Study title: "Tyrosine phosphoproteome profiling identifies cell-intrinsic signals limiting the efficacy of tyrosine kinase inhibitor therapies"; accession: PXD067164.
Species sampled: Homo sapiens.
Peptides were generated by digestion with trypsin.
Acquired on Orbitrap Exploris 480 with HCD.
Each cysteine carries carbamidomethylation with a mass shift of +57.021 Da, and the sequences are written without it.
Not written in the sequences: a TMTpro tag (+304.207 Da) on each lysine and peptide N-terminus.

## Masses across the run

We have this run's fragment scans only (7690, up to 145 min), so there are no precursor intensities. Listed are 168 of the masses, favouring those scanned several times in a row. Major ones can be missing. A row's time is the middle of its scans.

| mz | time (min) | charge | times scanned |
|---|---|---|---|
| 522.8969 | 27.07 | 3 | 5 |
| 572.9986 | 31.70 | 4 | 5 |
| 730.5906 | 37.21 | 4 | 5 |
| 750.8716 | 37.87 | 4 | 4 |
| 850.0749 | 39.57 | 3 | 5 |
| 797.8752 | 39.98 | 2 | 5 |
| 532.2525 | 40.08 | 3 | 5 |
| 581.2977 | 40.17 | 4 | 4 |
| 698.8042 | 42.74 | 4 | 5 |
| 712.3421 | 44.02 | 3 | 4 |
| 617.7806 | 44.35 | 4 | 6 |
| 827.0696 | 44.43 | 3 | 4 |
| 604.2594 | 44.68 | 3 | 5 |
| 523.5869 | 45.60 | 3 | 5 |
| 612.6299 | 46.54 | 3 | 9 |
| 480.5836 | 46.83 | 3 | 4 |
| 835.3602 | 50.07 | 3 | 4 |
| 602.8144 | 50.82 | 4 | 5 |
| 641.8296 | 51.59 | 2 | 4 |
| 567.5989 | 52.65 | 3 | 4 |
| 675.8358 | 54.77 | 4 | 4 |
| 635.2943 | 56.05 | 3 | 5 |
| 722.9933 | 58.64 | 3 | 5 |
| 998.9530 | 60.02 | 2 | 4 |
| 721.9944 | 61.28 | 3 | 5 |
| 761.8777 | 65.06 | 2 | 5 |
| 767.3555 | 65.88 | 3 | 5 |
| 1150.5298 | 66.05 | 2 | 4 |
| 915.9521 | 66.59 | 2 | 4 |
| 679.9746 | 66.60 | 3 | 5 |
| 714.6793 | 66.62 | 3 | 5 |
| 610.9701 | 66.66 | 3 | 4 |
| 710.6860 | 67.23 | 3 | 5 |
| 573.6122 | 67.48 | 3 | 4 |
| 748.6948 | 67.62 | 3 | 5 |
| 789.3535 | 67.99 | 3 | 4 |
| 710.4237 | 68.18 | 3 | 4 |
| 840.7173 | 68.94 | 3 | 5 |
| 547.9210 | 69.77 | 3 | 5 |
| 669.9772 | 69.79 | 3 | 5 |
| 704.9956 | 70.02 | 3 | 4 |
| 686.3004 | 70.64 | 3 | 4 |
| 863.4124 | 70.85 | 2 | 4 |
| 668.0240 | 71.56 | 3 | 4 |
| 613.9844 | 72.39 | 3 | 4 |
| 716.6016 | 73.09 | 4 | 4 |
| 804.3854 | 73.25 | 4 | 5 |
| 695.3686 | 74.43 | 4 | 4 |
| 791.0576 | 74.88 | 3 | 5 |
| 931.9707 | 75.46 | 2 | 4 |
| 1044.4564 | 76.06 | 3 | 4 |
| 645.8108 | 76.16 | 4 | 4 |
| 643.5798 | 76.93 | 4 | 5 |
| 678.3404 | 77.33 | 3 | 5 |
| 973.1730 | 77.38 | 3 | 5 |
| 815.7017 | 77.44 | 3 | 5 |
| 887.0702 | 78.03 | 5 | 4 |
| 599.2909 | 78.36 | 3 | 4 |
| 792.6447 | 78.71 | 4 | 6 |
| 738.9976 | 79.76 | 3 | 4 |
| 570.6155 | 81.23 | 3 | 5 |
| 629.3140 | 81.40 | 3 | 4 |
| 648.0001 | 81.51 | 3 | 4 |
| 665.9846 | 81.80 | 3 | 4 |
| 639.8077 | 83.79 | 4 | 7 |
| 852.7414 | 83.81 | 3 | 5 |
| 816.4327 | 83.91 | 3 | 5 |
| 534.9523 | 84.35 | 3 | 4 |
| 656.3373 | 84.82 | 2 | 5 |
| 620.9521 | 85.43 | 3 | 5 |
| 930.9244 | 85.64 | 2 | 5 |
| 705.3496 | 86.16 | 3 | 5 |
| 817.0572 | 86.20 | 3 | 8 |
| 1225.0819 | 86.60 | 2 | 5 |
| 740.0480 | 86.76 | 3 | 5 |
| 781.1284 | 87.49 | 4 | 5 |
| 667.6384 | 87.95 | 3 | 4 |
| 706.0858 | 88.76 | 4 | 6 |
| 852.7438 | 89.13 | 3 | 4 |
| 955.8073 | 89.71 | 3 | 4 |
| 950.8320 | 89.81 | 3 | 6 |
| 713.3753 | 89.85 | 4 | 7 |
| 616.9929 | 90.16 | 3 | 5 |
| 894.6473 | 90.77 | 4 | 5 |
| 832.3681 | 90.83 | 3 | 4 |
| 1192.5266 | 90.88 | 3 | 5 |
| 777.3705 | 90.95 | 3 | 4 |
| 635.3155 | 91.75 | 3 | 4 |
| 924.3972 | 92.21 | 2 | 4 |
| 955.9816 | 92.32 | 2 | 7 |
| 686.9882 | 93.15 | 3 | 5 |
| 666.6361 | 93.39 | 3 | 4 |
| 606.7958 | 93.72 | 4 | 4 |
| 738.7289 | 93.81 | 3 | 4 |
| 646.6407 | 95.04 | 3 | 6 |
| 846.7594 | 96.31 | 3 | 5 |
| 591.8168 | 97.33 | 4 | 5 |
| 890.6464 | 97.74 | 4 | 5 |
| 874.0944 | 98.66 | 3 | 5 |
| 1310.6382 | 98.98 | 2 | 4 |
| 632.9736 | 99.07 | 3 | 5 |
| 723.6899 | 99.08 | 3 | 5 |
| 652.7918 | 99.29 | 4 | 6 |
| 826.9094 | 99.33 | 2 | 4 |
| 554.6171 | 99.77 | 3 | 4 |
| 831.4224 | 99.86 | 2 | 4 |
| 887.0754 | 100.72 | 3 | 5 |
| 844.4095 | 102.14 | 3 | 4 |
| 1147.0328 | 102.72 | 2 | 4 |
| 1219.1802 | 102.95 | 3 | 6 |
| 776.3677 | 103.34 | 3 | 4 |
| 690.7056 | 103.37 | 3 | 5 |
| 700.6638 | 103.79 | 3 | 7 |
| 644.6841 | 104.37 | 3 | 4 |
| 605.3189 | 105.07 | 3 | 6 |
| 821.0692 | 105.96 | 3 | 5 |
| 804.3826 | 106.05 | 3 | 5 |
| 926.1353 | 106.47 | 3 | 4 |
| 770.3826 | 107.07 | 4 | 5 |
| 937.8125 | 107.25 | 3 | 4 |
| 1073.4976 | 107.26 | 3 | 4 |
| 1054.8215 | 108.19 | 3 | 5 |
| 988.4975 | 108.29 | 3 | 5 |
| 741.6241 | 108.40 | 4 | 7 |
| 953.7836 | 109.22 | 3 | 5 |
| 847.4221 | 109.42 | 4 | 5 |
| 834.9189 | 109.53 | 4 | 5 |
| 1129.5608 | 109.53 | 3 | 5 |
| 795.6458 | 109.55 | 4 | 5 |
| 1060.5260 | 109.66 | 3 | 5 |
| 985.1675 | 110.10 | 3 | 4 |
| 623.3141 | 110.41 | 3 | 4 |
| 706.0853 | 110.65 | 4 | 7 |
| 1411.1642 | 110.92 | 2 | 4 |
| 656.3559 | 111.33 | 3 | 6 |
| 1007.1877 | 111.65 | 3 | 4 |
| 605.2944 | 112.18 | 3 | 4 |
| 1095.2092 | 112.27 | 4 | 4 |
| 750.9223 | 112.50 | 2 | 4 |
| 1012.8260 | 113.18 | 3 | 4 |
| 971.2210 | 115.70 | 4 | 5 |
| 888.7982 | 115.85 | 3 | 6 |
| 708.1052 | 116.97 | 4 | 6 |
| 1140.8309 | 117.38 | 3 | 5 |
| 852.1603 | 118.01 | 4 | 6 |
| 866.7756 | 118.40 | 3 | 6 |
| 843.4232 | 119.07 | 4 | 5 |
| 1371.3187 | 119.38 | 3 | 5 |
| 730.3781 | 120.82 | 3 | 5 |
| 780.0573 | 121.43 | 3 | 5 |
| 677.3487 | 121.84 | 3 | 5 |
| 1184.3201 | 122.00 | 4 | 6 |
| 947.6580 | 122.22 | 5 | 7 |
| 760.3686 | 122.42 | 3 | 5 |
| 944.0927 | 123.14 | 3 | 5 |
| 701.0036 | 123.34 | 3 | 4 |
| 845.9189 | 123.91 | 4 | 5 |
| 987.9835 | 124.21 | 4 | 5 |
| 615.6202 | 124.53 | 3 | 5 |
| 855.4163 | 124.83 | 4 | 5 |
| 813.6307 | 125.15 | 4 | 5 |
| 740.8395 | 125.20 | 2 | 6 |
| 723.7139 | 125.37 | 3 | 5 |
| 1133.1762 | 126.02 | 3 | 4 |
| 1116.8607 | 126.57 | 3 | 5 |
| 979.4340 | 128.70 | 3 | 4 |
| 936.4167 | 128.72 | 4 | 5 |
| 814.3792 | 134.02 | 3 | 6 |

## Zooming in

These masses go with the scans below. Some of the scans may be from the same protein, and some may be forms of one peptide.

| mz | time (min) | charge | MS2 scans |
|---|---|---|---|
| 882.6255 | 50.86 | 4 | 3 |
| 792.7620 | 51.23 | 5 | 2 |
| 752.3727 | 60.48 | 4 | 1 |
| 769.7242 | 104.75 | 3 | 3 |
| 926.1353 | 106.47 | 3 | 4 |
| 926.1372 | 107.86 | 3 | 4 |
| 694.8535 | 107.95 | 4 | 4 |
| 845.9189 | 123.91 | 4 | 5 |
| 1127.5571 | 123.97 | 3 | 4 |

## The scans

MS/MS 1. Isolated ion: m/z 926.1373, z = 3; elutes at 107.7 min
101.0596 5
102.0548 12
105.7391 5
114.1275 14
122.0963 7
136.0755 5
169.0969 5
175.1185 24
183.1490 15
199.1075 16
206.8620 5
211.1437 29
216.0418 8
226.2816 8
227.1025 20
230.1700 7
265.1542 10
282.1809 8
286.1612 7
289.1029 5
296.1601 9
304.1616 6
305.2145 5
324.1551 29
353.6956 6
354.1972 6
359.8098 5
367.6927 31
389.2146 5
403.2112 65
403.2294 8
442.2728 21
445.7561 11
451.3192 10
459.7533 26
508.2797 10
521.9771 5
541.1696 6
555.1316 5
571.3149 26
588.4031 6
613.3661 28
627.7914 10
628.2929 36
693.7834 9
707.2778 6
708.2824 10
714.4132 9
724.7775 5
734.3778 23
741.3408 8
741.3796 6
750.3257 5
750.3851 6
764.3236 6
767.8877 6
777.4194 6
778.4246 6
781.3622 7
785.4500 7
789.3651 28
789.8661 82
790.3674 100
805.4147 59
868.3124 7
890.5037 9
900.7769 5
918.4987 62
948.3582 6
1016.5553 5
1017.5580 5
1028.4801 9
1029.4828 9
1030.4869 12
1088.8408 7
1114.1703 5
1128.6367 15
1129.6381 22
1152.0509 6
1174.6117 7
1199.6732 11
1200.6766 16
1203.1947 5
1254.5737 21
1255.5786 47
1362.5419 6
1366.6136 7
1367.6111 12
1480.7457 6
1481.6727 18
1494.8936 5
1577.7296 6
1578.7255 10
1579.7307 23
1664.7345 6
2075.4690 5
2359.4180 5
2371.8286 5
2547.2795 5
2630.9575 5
Leading candidate: HEYALPLAPPEPEY[+79.9663]ATPIVER
Probability: 99%
Source protein: Discoidin, CUB and LCCL domain-containing protein 1 (DCBLD1, Q8N8Z6)
Interpreted peaks: y1 at 175.1185, y2 at 304.1616, y3 at 403.2294, y5 at 613.3661, y6 at 714.4132, y7 at 785.4500, y8 at 1028.4801, y10 at 1254.5737, y10(2+) at 627.7914, y13 at 1577.7296, y13(2+) at 789.3651, b1 at 442.2728, b2 at 571.3149, b2(2+) at 286.1612, b3 at 734.3778, b3(2+) at 367.6927, b4 at 805.4147, b4(2+) at 403.2112, b5 at 918.4987, b5(2+) at 459.7533, b6(2+) at 508.2797, b7 at 1128.6367, b8 at 1199.6732, a4 at 777.4194, a5 at 890.5037, internal ALP at 282.1809, internal PPE at 324.1551, internal PEY[+79.9663]A at 541.1696, imm. E at 102.0548, imm. Y at 136.0755, imm. Y(ph) at 216.0418, whole tag at 305.2145, y8 iso1 at 1029.4828, b8 iso1 at 1200.6766, y13 iso1 at 1578.7255

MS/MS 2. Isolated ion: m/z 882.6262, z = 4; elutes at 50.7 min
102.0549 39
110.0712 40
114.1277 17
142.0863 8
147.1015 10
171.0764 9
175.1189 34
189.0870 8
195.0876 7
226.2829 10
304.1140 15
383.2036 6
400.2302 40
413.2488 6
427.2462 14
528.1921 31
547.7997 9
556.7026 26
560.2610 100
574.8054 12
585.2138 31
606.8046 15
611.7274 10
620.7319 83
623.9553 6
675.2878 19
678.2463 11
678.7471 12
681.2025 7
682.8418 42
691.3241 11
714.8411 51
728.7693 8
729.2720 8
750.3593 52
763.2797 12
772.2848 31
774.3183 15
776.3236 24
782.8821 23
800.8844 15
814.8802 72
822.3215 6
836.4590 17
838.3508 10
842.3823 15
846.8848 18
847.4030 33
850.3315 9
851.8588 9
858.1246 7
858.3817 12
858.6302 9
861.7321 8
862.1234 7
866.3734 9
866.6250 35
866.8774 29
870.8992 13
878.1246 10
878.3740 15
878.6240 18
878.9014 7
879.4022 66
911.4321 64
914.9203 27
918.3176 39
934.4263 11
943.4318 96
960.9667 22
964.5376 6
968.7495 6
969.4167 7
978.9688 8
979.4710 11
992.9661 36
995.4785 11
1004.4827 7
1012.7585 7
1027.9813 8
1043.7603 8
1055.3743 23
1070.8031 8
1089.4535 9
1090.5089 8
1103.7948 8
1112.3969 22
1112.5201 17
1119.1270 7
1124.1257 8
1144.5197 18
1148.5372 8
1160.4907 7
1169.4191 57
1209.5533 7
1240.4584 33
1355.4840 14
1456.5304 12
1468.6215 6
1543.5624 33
Leading candidate: GSTFRPM[+15.9949]DTDAEEAGVSTDAGGHY[+79.9663]DCPQR
Probability: 99%
Source protein: Discoidin, CUB and LCCL domain-containing protein 1 (DCBLD1, Q8N8Z6)
Interpreted peaks: y1 at 175.1189, y3 at 400.2302, y4 at 560.2610, y5 at 675.2878, y6 at 918.3176, y7 at 1055.3743, y7(2+) at 528.1921, y8 at 1112.3969, y8(2+) at 556.7026, y9 at 1169.4191, y9(2+) at 585.2138, y10 at 1240.4584, y10(2+) at 620.7319, y11 at 1355.4840, y11(2+) at 678.2463, y12 at 1456.5304, y12(2+) at 728.7693, y13 at 1543.5624, y13(2+) at 772.2848, y15(2+) at 850.3315, b5(2+) at 427.2462, b8(2+) at 606.8046, b10(2+) at 714.8411, b11(2+) at 750.3593, b12(2+) at 814.8802, b13(2+) at 879.4022, b14(2+) at 914.9203, b15(2+) at 943.4318, b16(2+) at 992.9661, b19(2+) at 1144.5197, y3-17 at 383.2036, y10-18(2+) at 611.7274, y13-18(2+) at 763.2797, b5-17 at 836.4590, b15-18(2+) at 934.4263, precursor-98(4+) at 858.1246, precursor-64(4+) at 866.6250, precursor-18(4+) at 878.1246, precursor-17(4+) at 878.3740, internal ST-18 at 171.0764, internal ST at 189.0870, internal GH at 195.0876, internal STD at 304.1140, imm. E at 102.0549, imm. H at 110.0712, y11(2+) iso1 at 678.7471, y12(2+) iso1 at 729.2720, precursor-98(4+) iso1 at 858.3817, precursor-98(4+) iso2 at 858.6302, precursor-64(4+) iso1 at 866.8774, precursor-17(4+) iso1 at 878.6240

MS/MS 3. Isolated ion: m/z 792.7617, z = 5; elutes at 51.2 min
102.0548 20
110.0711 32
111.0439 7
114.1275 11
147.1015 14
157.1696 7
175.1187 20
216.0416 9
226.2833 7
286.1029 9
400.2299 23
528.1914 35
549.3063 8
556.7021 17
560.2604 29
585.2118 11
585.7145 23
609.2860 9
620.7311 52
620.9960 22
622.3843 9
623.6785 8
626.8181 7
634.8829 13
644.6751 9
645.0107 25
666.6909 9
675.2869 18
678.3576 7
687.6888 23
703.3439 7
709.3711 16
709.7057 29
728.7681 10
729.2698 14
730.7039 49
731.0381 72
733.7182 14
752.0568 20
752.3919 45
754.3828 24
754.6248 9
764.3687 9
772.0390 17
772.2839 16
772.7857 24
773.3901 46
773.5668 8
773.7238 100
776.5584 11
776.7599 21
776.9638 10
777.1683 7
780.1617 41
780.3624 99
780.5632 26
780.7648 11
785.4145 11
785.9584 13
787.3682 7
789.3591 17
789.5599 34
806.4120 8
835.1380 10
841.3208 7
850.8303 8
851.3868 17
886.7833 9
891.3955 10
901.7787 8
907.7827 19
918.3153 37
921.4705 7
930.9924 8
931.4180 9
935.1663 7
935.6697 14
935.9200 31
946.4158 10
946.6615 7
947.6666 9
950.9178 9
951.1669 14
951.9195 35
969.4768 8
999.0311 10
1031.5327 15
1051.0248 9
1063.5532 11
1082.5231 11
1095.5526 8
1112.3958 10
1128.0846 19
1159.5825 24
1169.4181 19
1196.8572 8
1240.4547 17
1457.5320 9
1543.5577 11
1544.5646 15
Against scan 2, the neutral mass is about 432.30 Da heavier. The peaks in common include scan 2's y8(2+), y9, y9(2+), y10, y10(2+), y12(2+), y13 and y13(2+). Moved by the same mass, divided by the ion's charge: that scan's b10(2+) to 930.9924 (b11(2+) here), b13(2+) to 1095.5526 (b14(2+) here), b15(2+) to 1159.5825 (b16(2+) here).
Leading candidate: KGSTFRPM[+15.9949]DTDAEEAGVSTDAGGHY[+79.9663]DCPQR
Probability: 98%
Source protein: Discoidin, CUB and LCCL domain-containing protein 1 (DCBLD1, Q8N8Z6)
Interpreted peaks: y1 at 175.1187, y3 at 400.2299, y4 at 560.2604, y5 at 675.2869, y6 at 918.3153, y7(2+) at 528.1914, y8 at 1112.3958, y8(2+) at 556.7021, y9 at 1169.4181, y9(2+) at 585.2118, y10 at 1240.4547, y10(2+) at 620.7311, y12(2+) at 728.7681, y13 at 1543.5577, y13(2+) at 772.2839, b11(2+) at 930.9924, b11(3+) at 620.9960, b12(3+) at 644.6751, b13(3+) at 687.6888, b14(2+) at 1095.5526, b14(3+) at 730.7039, b15(3+) at 754.3828, b16(2+) at 1159.5825, b16(3+) at 773.3901, b17(3+) at 806.4120, y15-18(2+) at 841.3208, b6-17(2+) at 634.8829, precursor-17(5+) at 789.3591, imm. E at 102.0548, imm. H at 110.0711, imm. Y(ph) at 216.0416, y12(2+) iso1 at 729.2698, b14(3+) iso1 at 731.0381, y13(2+) iso1 at 772.7857, b16(3+) iso1 at 773.7238, precursor-17(5+) iso1 at 789.5599, y13 iso1 at 1544.5646

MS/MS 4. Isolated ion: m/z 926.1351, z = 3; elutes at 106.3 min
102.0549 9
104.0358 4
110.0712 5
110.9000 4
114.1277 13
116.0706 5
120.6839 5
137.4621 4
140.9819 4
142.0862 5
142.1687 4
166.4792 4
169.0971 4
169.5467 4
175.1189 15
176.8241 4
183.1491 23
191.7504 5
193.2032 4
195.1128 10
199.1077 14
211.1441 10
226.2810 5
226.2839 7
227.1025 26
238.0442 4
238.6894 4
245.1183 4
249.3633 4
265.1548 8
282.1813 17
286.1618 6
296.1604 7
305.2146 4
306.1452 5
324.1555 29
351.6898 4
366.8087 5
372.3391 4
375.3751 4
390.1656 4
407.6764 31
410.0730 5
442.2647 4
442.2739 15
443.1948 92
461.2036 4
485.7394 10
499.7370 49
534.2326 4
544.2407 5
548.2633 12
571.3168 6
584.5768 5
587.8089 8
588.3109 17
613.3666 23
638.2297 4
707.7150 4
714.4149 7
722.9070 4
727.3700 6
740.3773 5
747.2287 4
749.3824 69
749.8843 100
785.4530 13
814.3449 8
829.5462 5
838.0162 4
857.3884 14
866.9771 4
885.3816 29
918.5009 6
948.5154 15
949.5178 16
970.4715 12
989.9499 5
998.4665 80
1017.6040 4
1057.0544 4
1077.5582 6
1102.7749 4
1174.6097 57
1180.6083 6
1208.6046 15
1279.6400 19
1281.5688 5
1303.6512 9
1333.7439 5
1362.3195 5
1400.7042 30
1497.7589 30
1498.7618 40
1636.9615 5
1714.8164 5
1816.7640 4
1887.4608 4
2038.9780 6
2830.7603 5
Same precursor as scan 1. A modification may sit on another residue here, which would move the fragments between the two sites. Recurring here: that scan's b1, b2, b2(2+), y1, y5, y6 and y7.
Leading candidate: HEY[+79.9663]ALPLAPPEPEYATPIVER
Probability: 99%
Source protein: Discoidin, CUB and LCCL domain-containing protein 1 (DCBLD1, Q8N8Z6)
Interpreted peaks: y1 at 175.1189, y5 at 613.3666, y6 at 714.4149, y7 at 785.4530, y8 at 948.5154, y9 at 1077.5582, y10 at 1174.6097, y10(2+) at 587.8089, y11 at 1303.6512, y12 at 1400.7042, y13 at 1497.7589, y13(2+) at 749.3824, b1 at 442.2739, b2 at 571.3168, b2(2+) at 286.1618, b3 at 814.3449, b3(2+) at 407.6764, b4 at 885.3816, b4(2+) at 443.1948, b5 at 998.4665, b5(2+) at 499.7370, b6(2+) at 548.2633, b7 at 1208.6046, b8 at 1279.6400, y13-18(2+) at 740.3773, a4 at 857.3884, a5 at 970.4715, a7 at 1180.6083, internal AP at 169.0971, internal LP-28 at 183.1491, internal PP at 195.1128, internal TP at 199.1077, internal LP at 211.1441, internal PE at 227.1025, internal ALP at 282.1813, internal PPE-18 at 306.1452, internal PPE at 324.1555, internal PEY at 390.1656, internal PEYA at 461.2036, imm. E at 102.0549, imm. H at 110.0712, whole tag at 305.2146, y13(2+) iso1 at 749.8843, y8 iso1 at 949.5178, y13 iso1 at 1498.7618

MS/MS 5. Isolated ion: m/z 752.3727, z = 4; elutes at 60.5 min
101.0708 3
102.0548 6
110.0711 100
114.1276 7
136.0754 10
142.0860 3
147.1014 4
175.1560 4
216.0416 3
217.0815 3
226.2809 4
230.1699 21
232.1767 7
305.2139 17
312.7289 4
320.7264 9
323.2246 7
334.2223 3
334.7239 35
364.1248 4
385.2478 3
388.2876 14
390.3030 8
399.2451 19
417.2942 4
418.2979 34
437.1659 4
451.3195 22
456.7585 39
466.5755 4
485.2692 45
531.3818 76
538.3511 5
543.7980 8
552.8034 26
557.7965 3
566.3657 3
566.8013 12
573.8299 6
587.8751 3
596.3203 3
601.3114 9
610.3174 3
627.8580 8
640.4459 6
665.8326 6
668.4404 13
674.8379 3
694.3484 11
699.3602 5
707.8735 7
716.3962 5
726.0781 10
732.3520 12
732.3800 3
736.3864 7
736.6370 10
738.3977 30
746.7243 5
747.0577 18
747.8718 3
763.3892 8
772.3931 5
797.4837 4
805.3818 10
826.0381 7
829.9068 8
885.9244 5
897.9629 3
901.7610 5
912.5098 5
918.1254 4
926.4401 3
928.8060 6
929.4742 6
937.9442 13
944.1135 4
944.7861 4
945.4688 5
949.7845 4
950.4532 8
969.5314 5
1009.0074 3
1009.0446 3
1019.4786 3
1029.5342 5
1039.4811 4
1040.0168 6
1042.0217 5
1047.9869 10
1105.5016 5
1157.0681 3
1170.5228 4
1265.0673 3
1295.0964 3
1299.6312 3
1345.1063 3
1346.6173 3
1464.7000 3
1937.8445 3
Leading candidate: IIHEDGYSEDECKQY[+79.9663]K
Probability: 99%
Source protein: Guanine nucleotide-binding protein G(i) subunit alpha-3 (GNAI3, P08754)
Interpreted peaks: y1 at 451.3195, y2 at 694.3484, y4(2+) at 627.8580, y5(2+) at 707.8735, y6(2+) at 772.3931, y7(2+) at 829.9068, y9(2+) at 937.9442, y10(2+) at 1019.4786, y11(2+) at 1047.9869, y12(2+) at 1105.5016, y14(3+) at 826.0381, y15(2+) at 1295.0964, b1 at 418.2979, b2 at 531.3818, b3 at 668.4404, b3(2+) at 334.7239, b4 at 797.4837, b4(2+) at 399.2451, b5 at 912.5098, b5(2+) at 456.7585, b6 at 969.5314, b6(2+) at 485.2692, b7(2+) at 566.8013, b8(2+) at 610.3174, b9(2+) at 674.8379, b10(2+) at 732.3520, b14(2+) at 1157.0681, y3-17 at 805.3818, y5-17(2+) at 699.3602, y6-18(2+) at 763.3892, y11-17(2+) at 1039.4811, b7-18(2+) at 557.7965, b8-18(2+) at 601.3114, b9-18(2+) at 665.8326, a1 at 390.3030, a3 at 640.4459, precursor-18(4+) at 747.8718, internal SE at 217.0815, internal GYSE at 437.1659, imm. Q at 101.0708, imm. E at 102.0548, imm. H at 110.0711, imm. Y at 136.0754, imm. Y(ph) at 216.0416, whole tag at 305.2139

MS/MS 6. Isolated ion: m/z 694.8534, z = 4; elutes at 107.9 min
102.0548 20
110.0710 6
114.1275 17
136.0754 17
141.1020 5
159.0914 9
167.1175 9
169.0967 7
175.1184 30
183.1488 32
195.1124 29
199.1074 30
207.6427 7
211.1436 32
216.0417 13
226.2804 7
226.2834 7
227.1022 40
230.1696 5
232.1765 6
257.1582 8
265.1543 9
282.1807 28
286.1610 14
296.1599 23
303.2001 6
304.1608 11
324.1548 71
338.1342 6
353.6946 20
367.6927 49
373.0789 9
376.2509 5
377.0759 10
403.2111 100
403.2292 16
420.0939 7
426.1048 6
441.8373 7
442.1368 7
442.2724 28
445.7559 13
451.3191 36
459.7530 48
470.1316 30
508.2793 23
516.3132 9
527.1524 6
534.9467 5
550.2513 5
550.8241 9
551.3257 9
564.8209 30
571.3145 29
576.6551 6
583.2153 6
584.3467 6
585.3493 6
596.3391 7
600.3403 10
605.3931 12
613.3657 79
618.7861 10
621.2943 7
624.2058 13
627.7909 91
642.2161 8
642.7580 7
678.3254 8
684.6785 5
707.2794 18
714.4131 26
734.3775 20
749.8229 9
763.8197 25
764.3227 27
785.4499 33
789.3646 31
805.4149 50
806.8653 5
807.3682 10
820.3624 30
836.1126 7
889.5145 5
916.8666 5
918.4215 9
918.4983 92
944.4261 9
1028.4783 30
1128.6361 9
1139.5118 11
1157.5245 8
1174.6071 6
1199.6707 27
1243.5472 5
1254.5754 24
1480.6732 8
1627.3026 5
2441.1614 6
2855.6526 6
Same neutral mass as scan 4, in a different charge state, but 2 min later. A modification may sit on another residue here, which would move the fragments between the two sites. Shared peaks include that scan's b1, b2, b2(2+), y1, y5, y6 and y7.
Leading candidate: HEYALPLAPPEPEY[+79.9663]ATPIVER
Probability: 99%
Source protein: Discoidin, CUB and LCCL domain-containing protein 1 (DCBLD1, Q8N8Z6)
Interpreted peaks: y1 at 175.1184, y2 at 304.1608, y3 at 403.2292, y4 at 516.3132, y5 at 613.3657, y6 at 714.4131, y7 at 785.4499, y8 at 1028.4783, y9 at 1157.5245, y10 at 1254.5754, y10(2+) at 627.7909, y12 at 1480.6732, y13(2+) at 789.3646, b1 at 442.2724, b2 at 571.3145, b2(2+) at 286.1610, b3 at 734.3775, b3(2+) at 367.6927, b4 at 805.4149, b4(2+) at 403.2111, b5 at 918.4983, b5(2+) at 459.7530, b6(2+) at 508.2793, b7 at 1128.6361, b7(2+) at 564.8209, b8 at 1199.6707, b8(2+) at 600.3403, y5-17 at 596.3391, y9-18 at 1139.5118, y10-18(2+) at 618.7861, internal AP-28 at 141.1020, internal PP-28 at 167.1175, internal AP at 169.0967, internal LP-28 at 183.1488, internal PP at 195.1124, internal TP at 199.1074, internal LP at 211.1436, internal PE at 227.1022, internal ALP at 282.1807, internal PPE at 324.1548, internal EY[+79.9663] at 373.0789, internal PEY[+79.9663] at 470.1316, internal PPEPE at 550.2513, internal PEY[+79.9663]AT at 642.2161, imm. E at 102.0548, imm. H at 110.0710, imm. Y at 136.0754, imm. Y(ph) at 216.0417

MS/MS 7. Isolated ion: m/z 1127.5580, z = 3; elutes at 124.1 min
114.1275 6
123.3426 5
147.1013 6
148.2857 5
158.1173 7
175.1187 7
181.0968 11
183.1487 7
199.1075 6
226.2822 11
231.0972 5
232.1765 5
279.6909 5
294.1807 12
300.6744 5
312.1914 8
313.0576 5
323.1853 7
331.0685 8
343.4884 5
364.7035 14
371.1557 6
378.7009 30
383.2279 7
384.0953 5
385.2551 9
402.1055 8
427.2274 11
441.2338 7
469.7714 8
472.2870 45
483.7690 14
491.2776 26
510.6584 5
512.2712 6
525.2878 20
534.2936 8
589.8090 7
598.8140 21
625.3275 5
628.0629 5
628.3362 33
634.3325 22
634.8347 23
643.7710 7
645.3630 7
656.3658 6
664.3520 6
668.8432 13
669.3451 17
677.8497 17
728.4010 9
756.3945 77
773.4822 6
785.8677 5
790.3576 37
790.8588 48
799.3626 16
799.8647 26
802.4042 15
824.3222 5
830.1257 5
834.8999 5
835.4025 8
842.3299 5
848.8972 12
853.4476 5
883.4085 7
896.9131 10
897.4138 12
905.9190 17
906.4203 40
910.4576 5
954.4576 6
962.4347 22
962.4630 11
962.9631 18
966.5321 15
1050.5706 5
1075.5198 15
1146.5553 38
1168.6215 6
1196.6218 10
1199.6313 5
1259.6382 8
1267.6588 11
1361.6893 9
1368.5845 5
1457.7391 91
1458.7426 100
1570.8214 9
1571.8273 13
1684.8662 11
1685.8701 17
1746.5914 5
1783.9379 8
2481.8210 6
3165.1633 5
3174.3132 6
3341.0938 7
Leading candidate: ADHQPLTEASY[+79.9663]VNLPTIALCNTDSPLR
Probability: 98%
Source protein: Small ribosomal subunit protein uS2B (RPSA2, A0A8I5KQE6) (or a close relative)
Interpreted peaks: y1 at 175.1187, y3 at 385.2551, y4 at 472.2870, y7 at 802.4042, y8 at 962.4347, y9 at 1075.5198, y10 at 1146.5553, y11 at 1259.6382, y13 at 1457.7391, y14 at 1570.8214, y15 at 1684.8662, y16 at 1783.9379, b2 at 491.2776, b3 at 628.3362, b4 at 756.3945, b4(2+) at 378.7009, b5 at 853.4476, b5(2+) at 427.2274, b6 at 966.5321, b6(2+) at 483.7690, b7(2+) at 534.2936, b8 at 1196.6218, b8(2+) at 598.8140, b9 at 1267.6588, b9(2+) at 634.3325, b10(2+) at 677.8497, b11(2+) at 799.3626, b12(2+) at 848.8972, b13(2+) at 905.9190, b14(2+) at 962.4630, b7-18(2+) at 525.2878, b8-18(2+) at 589.8090, b9-18(2+) at 625.3275, b10-18(2+) at 668.8432, b11-18(2+) at 790.3576, b13-18(2+) at 896.9131, b13-17(2+) at 897.4138, a4 at 728.4010, a8 at 1168.6215, internal PT-18 at 181.0968, internal PT at 199.1075, internal TE at 231.0972, internal PLT-18 at 294.1807, internal PLT at 312.1914, internal SY[+79.9663]-18 at 313.0576, internal SY[+79.9663] at 331.0685, internal PTIA at 383.2279, internal ASY[+79.9663]-18 at 384.0953, internal ASY[+79.9663] at 402.1055, internal PLTE at 441.2338, internal PLTEA at 512.2712, b9(2+) iso1 at 634.8347, b10-18(2+) iso1 at 669.3451, b11-18(2+) iso1 at 790.8588, b11(2+) iso1 at 799.8647, b14(2+) iso1 at 962.9631, y13 iso1 at 1458.7426, y14 iso1 at 1571.8273, y15 iso1 at 1685.8701

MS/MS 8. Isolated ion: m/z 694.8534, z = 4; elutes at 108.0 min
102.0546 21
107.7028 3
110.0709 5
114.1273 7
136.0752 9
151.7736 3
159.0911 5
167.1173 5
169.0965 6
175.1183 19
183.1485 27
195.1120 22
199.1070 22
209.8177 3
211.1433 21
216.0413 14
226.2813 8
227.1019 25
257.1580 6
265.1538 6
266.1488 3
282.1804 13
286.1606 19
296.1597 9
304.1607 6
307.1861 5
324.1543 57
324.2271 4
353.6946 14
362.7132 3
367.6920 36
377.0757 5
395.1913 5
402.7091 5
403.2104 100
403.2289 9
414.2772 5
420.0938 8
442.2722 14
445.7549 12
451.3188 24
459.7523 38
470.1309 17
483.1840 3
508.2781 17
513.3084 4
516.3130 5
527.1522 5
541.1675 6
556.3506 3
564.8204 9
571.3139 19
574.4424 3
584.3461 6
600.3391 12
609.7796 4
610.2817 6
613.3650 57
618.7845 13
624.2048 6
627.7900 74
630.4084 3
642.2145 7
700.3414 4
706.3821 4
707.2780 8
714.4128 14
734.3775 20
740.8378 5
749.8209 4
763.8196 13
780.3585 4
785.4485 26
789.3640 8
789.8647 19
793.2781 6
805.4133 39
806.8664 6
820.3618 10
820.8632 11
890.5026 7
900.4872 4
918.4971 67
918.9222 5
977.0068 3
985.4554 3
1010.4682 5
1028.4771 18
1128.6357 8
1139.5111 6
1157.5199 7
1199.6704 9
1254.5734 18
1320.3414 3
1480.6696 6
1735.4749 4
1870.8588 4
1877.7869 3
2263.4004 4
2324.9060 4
Same precursor as scan 6 and at about the same time. Recurring here: that scan's y6, y7, y8, y9, y10, y10(2+), y12 and y13(2+).
Leading candidate: HEYALPLAPPEPEY[+79.9663]ATPIVER
Probability: 99%
Source protein: Discoidin, CUB and LCCL domain-containing protein 1 (DCBLD1, Q8N8Z6)
Interpreted peaks: y1 at 175.1183, y2 at 304.1607, y3 at 403.2289, y4 at 516.3130, y5 at 613.3650, y5(2+) at 307.1861, y6 at 714.4128, y7 at 785.4485, y8 at 1028.4771, y9 at 1157.5199, y10 at 1254.5734, y10(2+) at 627.7900, y12 at 1480.6696, y12(2+) at 740.8378, y13(2+) at 789.3640, b1 at 442.2722, b2 at 571.3139, b2(2+) at 286.1606, b3 at 734.3775, b3(2+) at 367.6920, b4 at 805.4133, b4(2+) at 403.2104, b5 at 918.4971, b5(2+) at 459.7523, b6(2+) at 508.2781, b7 at 1128.6357, b7(2+) at 564.8204, b8 at 1199.6704, b8(2+) at 600.3391, y8-18 at 1010.4682, y9-18 at 1139.5111, y10-18(2+) at 618.7845, y13-18(2+) at 780.3585, b5-18 at 900.4872, a1 at 414.2772, a3 at 706.3821, a5 at 890.5026, internal PP-28 at 167.1173, internal AP at 169.0965, internal LP-28 at 183.1485, internal PP at 195.1120, internal TP at 199.1070, internal LP at 211.1433, internal PE at 227.1019, internal APP at 266.1488, internal ALP at 282.1804, internal PPE at 324.1543, internal LPL at 324.2271, internal APPE at 395.1913, internal PEY[+79.9663] at 470.1309, internal PEY[+79.9663]A at 541.1675, internal PEY[+79.9663]AT at 642.2145, internal PPEPEY[+79.9663] at 793.2781, imm. E at 102.0546, imm. H at 110.0709, imm. Y at 136.0752, imm. Y(ph) at 216.0413

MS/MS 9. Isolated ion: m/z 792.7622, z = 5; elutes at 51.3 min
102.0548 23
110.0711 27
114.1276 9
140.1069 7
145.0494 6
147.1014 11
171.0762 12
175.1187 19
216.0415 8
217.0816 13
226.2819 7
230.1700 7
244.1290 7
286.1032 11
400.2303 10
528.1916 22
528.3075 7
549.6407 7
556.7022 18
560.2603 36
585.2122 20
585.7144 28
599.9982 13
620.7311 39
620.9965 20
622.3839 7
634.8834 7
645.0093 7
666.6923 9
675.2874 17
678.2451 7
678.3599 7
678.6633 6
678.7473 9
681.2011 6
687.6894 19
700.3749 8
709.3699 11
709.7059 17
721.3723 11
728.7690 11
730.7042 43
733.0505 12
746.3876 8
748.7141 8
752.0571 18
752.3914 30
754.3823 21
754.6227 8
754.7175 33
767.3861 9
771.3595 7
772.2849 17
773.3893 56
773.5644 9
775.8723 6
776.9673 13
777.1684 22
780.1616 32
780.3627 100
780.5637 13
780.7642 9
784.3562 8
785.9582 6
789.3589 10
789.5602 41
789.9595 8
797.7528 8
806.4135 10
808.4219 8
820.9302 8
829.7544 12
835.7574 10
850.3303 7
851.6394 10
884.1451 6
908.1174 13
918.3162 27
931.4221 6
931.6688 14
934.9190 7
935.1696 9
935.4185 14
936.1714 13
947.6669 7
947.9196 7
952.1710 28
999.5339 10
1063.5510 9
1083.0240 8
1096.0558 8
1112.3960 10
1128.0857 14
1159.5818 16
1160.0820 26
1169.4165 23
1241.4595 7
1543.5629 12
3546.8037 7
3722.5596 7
The same precursor as scan 3 and at about the same time. The peaks in common include that scan's y8, y8(2+), y9, y9(2+), y10(2+), y12(2+), y13 and y13(2+).
Leading candidate: KGSTFRPM[+15.9949]DTDAEEAGVSTDAGGHY[+79.9663]DCPQR
Probability: 95%
Source protein: Discoidin, CUB and LCCL domain-containing protein 1 (DCBLD1, Q8N8Z6)
Interpreted peaks: y1 at 175.1187, y3 at 400.2303, y4 at 560.2603, y5 at 675.2874, y6 at 918.3162, y7(2+) at 528.1916, y8 at 1112.3960, y8(2+) at 556.7022, y9 at 1169.4165, y9(2+) at 585.2122, y10(2+) at 620.7311, y11(2+) at 678.2451, y12(2+) at 728.7690, y13 at 1543.5629, y13(2+) at 772.2849, y15(2+) at 850.3303, b11(3+) at 620.9965, b13(3+) at 687.6894, b14(3+) at 730.7042, b15(3+) at 754.3823, b16(2+) at 1159.5818, b16(3+) at 773.3893, b17(3+) at 806.4135, b6-17(2+) at 634.8834, precursor-17(5+) at 789.3589, internal GVS at 244.1290, imm. E at 102.0548, imm. H at 110.0711, imm. Y(ph) at 216.0415, y9(2+) iso1 at 585.7144, y11(2+) iso1 at 678.7473, b15(3+) iso1 at 754.7175, precursor-17(5+) iso1 at 789.5602, b16(2+) iso1 at 1160.0820

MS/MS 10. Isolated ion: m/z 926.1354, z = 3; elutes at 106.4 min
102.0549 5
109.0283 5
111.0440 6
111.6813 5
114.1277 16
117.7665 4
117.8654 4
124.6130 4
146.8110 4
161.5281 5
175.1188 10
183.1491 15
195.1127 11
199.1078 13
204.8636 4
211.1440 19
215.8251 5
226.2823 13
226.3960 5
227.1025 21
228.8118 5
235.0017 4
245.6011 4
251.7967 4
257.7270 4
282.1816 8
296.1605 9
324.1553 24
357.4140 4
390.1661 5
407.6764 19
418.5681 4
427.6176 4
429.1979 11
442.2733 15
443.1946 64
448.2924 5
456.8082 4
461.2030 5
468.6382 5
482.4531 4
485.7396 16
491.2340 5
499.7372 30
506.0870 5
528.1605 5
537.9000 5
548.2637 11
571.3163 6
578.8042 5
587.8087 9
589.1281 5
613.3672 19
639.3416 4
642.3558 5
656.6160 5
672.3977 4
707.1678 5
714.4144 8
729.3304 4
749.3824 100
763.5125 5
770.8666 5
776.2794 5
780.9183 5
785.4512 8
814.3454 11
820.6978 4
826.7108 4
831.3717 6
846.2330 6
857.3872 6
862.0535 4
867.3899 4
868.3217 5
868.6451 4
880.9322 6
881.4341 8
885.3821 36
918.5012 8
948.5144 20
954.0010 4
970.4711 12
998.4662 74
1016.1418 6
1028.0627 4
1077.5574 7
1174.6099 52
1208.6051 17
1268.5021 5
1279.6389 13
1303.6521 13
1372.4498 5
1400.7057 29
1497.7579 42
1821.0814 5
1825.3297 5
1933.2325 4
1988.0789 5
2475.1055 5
Same neutral mass as scan 6, at another charge. A modification may sit on another residue here, which would move the fragments between the two sites. Shared peaks include scan 6's b1, b2, y1, y5, y6 and y7.
Leading candidate: HEY[+79.9663]ALPLAPPEPEYATPIVER
Probability: 99%
Source protein: Discoidin, CUB and LCCL domain-containing protein 1 (DCBLD1, Q8N8Z6)
Interpreted peaks: y1 at 175.1188, y5 at 613.3672, y6 at 714.4144, y7 at 785.4512, y8 at 948.5144, y9 at 1077.5574, y10 at 1174.6099, y10(2+) at 587.8087, y11 at 1303.6521, y12 at 1400.7057, y13 at 1497.7579, y13(2+) at 749.3824, b1 at 442.2733, b2 at 571.3163, b3 at 814.3454, b3(2+) at 407.6764, b4 at 885.3821, b4(2+) at 443.1946, b5 at 998.4662, b5(2+) at 499.7372, b6(2+) at 548.2637, b7 at 1208.6051, b8 at 1279.6389, y10-18(2+) at 578.8042, a4 at 857.3872, a5 at 970.4711, internal LP-28 at 183.1491, internal PP at 195.1127, internal TP at 199.1078, internal LP at 211.1440, internal PE at 227.1025, internal ALP at 282.1816, internal PPE at 324.1553, internal PEY at 390.1661, internal PEYA at 461.2030, imm. E at 102.0549

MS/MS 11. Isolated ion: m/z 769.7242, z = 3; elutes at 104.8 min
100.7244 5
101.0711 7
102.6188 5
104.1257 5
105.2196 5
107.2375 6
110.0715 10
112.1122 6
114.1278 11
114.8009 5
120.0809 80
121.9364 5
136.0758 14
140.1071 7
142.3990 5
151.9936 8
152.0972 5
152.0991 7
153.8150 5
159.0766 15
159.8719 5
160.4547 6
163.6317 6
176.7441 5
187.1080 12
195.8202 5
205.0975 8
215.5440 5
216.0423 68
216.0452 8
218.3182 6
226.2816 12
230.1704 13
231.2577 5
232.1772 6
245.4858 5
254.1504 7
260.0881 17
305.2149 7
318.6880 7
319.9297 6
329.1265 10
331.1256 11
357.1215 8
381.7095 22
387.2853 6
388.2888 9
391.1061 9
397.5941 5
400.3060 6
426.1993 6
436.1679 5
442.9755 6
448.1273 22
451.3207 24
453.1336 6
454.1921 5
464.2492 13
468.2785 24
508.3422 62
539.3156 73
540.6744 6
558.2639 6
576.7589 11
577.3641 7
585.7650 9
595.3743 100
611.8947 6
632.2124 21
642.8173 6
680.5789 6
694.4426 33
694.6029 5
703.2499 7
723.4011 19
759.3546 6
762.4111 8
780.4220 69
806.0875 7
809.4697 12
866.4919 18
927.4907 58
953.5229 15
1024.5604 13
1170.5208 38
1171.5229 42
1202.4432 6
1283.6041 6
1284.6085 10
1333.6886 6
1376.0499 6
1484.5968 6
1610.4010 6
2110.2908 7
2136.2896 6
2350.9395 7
Leading candidate: YAPSGFY[+79.9663]IASGDVSGK
Probability: 99%
Source protein: WD repeat-containing protein 1 (WDR1, O75083)
Interpreted peaks: y1 at 451.3207, y2 at 508.3422, y3 at 595.3743, y4 at 694.4426, y5 at 809.4697, y6 at 866.4919, y7 at 953.5229, y8 at 1024.5604, b1 at 468.2785, b2 at 539.3156, b4 at 723.4011, b5 at 780.4220, b6 at 927.4907, b7 at 1170.5208, b8 at 1283.6041, y3-18 at 577.3641, b5-18 at 762.4111, internal AS at 159.0766, internal VS at 187.1080, internal GF at 205.0975, internal SGD at 260.0881, internal Y[+79.9663]I-28 at 329.1265, internal ASGD at 331.1256, internal Y[+79.9663]I at 357.1215, internal FY[+79.9663] at 391.1061, internal GFY[+79.9663] at 448.1273, internal PSGFY[+79.9663] at 632.2124, imm. F at 120.0809, imm. Y at 136.0758, imm. Y(ph) at 216.0423, whole tag at 305.2149, b7 iso1 at 1171.5229, b8 iso1 at 1284.6085

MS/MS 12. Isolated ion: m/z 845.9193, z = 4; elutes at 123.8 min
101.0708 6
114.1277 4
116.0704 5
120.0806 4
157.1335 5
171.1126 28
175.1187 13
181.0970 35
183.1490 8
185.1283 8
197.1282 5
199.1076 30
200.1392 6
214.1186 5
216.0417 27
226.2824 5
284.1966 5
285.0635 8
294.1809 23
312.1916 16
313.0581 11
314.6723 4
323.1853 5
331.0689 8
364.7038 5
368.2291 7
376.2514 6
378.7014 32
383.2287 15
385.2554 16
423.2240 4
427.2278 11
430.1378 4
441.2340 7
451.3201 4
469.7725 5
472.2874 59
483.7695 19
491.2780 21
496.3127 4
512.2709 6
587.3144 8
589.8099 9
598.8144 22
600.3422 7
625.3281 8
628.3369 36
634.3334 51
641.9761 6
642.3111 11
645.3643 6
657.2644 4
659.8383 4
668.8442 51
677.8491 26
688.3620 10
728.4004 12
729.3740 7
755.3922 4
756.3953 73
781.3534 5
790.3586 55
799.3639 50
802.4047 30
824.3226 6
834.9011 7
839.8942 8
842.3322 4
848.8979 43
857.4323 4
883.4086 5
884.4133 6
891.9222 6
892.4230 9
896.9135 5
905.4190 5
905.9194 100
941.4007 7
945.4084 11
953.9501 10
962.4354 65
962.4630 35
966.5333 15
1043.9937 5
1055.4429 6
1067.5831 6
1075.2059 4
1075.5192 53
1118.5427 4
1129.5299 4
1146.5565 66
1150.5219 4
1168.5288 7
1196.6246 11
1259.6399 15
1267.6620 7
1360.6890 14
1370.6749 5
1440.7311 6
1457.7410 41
Same neutral mass as scan 7, at another charge and at about the same time. Recurring here: that scan's y3, y4, y7, y8, y9, y10, y11 and y13.
Leading candidate: ADHQPLTEASY[+79.9663]VNLPTIALCNTDSPLR
Probability: 99%
Source protein: Small ribosomal subunit protein uS2B (RPSA2, A0A8I5KQE6) (or a close relative)
Interpreted peaks: y1 at 175.1187, y3 at 385.2554, y4 at 472.2874, y5 at 587.3144, y6 at 688.3620, y7 at 802.4047, y8 at 962.4354, y9 at 1075.5192, y10 at 1146.5565, y11 at 1259.6399, y12 at 1360.6890, y13 at 1457.7410, y13(2+) at 729.3740, b1 at 376.2514, b2 at 491.2780, b3 at 628.3369, b3(2+) at 314.6723, b4 at 756.3953, b4(2+) at 378.7014, b5(2+) at 427.2278, b6 at 966.5333, b6(2+) at 483.7695, b7 at 1067.5831, b8 at 1196.6246, b8(2+) at 598.8144, b9 at 1267.6620, b9(2+) at 634.3334, b10(2+) at 677.8491, b11(2+) at 799.3639, b12(2+) at 848.8979, b13(2+) at 905.9194, b14(2+) at 962.4630, y3-17 at 368.2291, y8-17 at 945.4084, y10-17 at 1129.5299, b8-18(2+) at 589.8099, b9-18(2+) at 625.3281, b10-18(2+) at 668.8442, b11-18(2+) at 790.3586, b12-18(2+) at 839.8942, b13-18(2+) at 896.9135, b14-17(2+) at 953.9501, a3 at 600.3422, a4 at 728.4004, internal IA-28 at 157.1335, internal PT-28 at 171.1126, internal PT-18 at 181.0970, internal IA at 185.1283, internal PT at 199.1076, internal VN at 214.1186, internal PLT-18 at 294.1809, internal PLT at 312.1916, internal SY[+79.9663]-18 at 313.0581, internal SY[+79.9663] at 331.0689, internal PTIA at 383.2287, internal SY[+79.9663]V at 430.1378, internal PLTE at 441.2340, internal PTIAL at 496.3127, internal PLTEA at 512.2709, imm. Q at 101.0708, imm. Y(ph) at 216.0417

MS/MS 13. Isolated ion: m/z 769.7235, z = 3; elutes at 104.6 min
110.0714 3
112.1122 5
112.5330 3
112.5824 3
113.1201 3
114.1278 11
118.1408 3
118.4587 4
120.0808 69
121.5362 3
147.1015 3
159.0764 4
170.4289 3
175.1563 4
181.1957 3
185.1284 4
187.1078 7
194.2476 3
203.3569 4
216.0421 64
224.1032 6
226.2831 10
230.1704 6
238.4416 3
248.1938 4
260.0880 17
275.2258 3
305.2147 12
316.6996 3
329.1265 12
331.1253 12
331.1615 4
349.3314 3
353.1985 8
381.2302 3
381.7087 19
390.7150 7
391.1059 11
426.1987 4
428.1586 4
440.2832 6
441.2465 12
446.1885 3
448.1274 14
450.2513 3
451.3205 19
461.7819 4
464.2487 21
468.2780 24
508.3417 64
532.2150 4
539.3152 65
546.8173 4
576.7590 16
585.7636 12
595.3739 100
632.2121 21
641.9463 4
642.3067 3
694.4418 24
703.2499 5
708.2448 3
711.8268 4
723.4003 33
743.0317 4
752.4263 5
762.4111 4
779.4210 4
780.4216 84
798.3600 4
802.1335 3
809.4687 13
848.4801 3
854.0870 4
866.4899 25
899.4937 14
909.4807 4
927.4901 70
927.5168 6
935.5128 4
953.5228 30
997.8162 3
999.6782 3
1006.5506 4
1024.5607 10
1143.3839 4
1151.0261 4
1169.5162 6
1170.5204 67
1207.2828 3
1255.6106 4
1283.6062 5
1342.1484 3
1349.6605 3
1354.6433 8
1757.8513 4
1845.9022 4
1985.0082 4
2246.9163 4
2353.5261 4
The same precursor as scan 11 and at about the same time. Shared peaks include scan 11's y1, y2, y3, y4, y5, y6, y7 and y8.
Leading candidate: YAPSGFY[+79.9663]IASGDVSGK
Probability: 99%
Source protein: WD repeat-containing protein 1 (WDR1, O75083)
Interpreted peaks: y1 at 451.3205, y2 at 508.3417, y3 at 595.3739, y4 at 694.4418, y5 at 809.4687, y6 at 866.4899, y7 at 953.5228, y8 at 1024.5607, b1 at 468.2780, b2 at 539.3152, b4 at 723.4003, b5 at 780.4216, b6 at 927.4901, b7 at 1170.5204, b8 at 1283.6062, b9 at 1354.6433, y6-18 at 848.4801, y7-18 at 935.5128, y8-18 at 1006.5506, b5-18 at 762.4111, b6-18 at 909.4807, a1 at 440.2832, a5 at 752.4263, a6 at 899.4937, a8 at 1255.6106, internal AS at 159.0764, internal IA at 185.1284, internal VS at 187.1078, internal SGD at 260.0880, internal ASGD at 331.1253, internal FY[+79.9663] at 391.1059, internal Y[+79.9663]IA at 428.1586, internal GFY[+79.9663] at 448.1274, internal PSGFY[+79.9663] at 632.2121, imm. F at 120.0808, imm. Y(ph) at 216.0421, whole tag at 305.2147

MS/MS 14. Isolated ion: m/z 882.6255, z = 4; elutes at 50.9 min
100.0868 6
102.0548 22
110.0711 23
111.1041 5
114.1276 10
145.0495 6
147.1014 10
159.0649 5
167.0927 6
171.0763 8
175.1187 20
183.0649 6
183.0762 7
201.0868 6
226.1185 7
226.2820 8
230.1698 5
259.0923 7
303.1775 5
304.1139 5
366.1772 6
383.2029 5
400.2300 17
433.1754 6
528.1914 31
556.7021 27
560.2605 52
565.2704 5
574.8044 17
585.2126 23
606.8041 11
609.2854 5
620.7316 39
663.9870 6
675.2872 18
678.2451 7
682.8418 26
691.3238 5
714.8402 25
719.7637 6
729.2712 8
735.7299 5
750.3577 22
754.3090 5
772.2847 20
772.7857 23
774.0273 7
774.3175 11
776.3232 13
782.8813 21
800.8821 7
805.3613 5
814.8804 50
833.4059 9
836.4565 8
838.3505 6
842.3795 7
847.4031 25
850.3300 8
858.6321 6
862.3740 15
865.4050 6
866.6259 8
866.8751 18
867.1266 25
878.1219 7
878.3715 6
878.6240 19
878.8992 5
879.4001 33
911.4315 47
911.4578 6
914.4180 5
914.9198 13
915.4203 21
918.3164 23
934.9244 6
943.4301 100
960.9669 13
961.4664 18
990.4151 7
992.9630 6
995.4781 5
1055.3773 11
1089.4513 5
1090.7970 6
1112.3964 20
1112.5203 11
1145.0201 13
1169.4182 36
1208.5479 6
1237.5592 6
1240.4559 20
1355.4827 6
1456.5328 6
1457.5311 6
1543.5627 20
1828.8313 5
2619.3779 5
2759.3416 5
Same precursor as scan 2 and at about the same time. Recurring here: that scan's y10, y10(2+), y11, y11(2+), y12, y13, y13(2+) and y15(2+).
Leading candidate: GSTFRPM[+15.9949]DTDAEEAGVSTDAGGHY[+79.9663]DCPQR
Probability: 99%
Source protein: Discoidin, CUB and LCCL domain-containing protein 1 (DCBLD1, Q8N8Z6)
Interpreted peaks: y1 at 175.1187, y2 at 303.1775, y3 at 400.2300, y4 at 560.2605, y5 at 675.2872, y6 at 918.3164, y7 at 1055.3773, y7(2+) at 528.1914, y8 at 1112.3964, y8(2+) at 556.7021, y9 at 1169.4182, y9(2+) at 585.2126, y10 at 1240.4559, y10(2+) at 620.7316, y11 at 1355.4827, y11(2+) at 678.2451, y12 at 1456.5328, y13 at 1543.5627, y13(2+) at 772.2847, y15(2+) at 850.3300, b8(2+) at 606.8041, b10(2+) at 714.8402, b11(2+) at 750.3577, b12(2+) at 814.8804, b13(2+) at 879.4001, b14 at 1828.8313, b14(2+) at 914.9198, b15(2+) at 943.4301, b16(2+) at 992.9630, b21(2+) at 1208.5479, y3-17 at 383.2029, y12-18(2+) at 719.7637, b5-17 at 836.4565, b15-17(2+) at 934.9244, precursor-64(4+) at 866.6259, precursor-18(4+) at 878.1219, precursor-17(4+) at 878.3715, internal AE-18 at 183.0762, internal AE at 201.0868, internal PQ at 226.1185, internal EE at 259.0923, internal STD at 304.1139, imm. E at 102.0548, imm. H at 110.0711, y13(2+) iso1 at 772.7857, precursor-64(4+) iso1 at 866.8751, precursor-64(4+) iso2 at 867.1266, precursor-17(4+) iso1 at 878.6240, b14(2+) iso1 at 915.4203, y12 iso1 at 1457.5311

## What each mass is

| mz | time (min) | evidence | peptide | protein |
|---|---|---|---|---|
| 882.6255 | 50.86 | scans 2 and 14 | GSTFRPM[+15.9949]DTDAEEAGVSTDAGGHY[+79.9663]DCPQR | DCBLD1 |
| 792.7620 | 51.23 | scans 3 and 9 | KGSTFRPM[+15.9949]DTDAEEAGVSTDAGGHY[+79.9663]DCPQR | DCBLD1 |
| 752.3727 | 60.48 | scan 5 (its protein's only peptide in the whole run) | IIHEDGYSEDECKQY[+79.9663]K | GNAI3 (rests on one peptide) |
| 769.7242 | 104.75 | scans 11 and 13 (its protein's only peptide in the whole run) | YAPSGFY[+79.9663]IASGDVSGK | WDR1 (rests on one peptide) |
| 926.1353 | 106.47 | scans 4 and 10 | HEY[+79.9663]ALPLAPPEPEYATPIVER | DCBLD1 |
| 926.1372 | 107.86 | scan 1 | HEYALPLAPPEPEY[+79.9663]ATPIVER | DCBLD1 |
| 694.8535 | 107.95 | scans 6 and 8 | HEYALPLAPPEPEY[+79.9663]ATPIVER | DCBLD1 |
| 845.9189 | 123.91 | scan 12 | ADHQPLTEASY[+79.9663]VNLPTIALCNTDSPLR | RPSA2 (or a close relative) |
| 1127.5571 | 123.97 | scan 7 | ADHQPLTEASY[+79.9663]VNLPTIALCNTDSPLR | RPSA2 (or a close relative) |

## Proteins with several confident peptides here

- Scans 1, 2, 3, 4, 6, 8, 9, 10 and 14: 3 peptides of Discoidin, CUB and LCCL domain-containing protein 1 (DCBLD1, Q8N8Z6). These scans cover residues 554-583 and 587-607 of its 715 residues.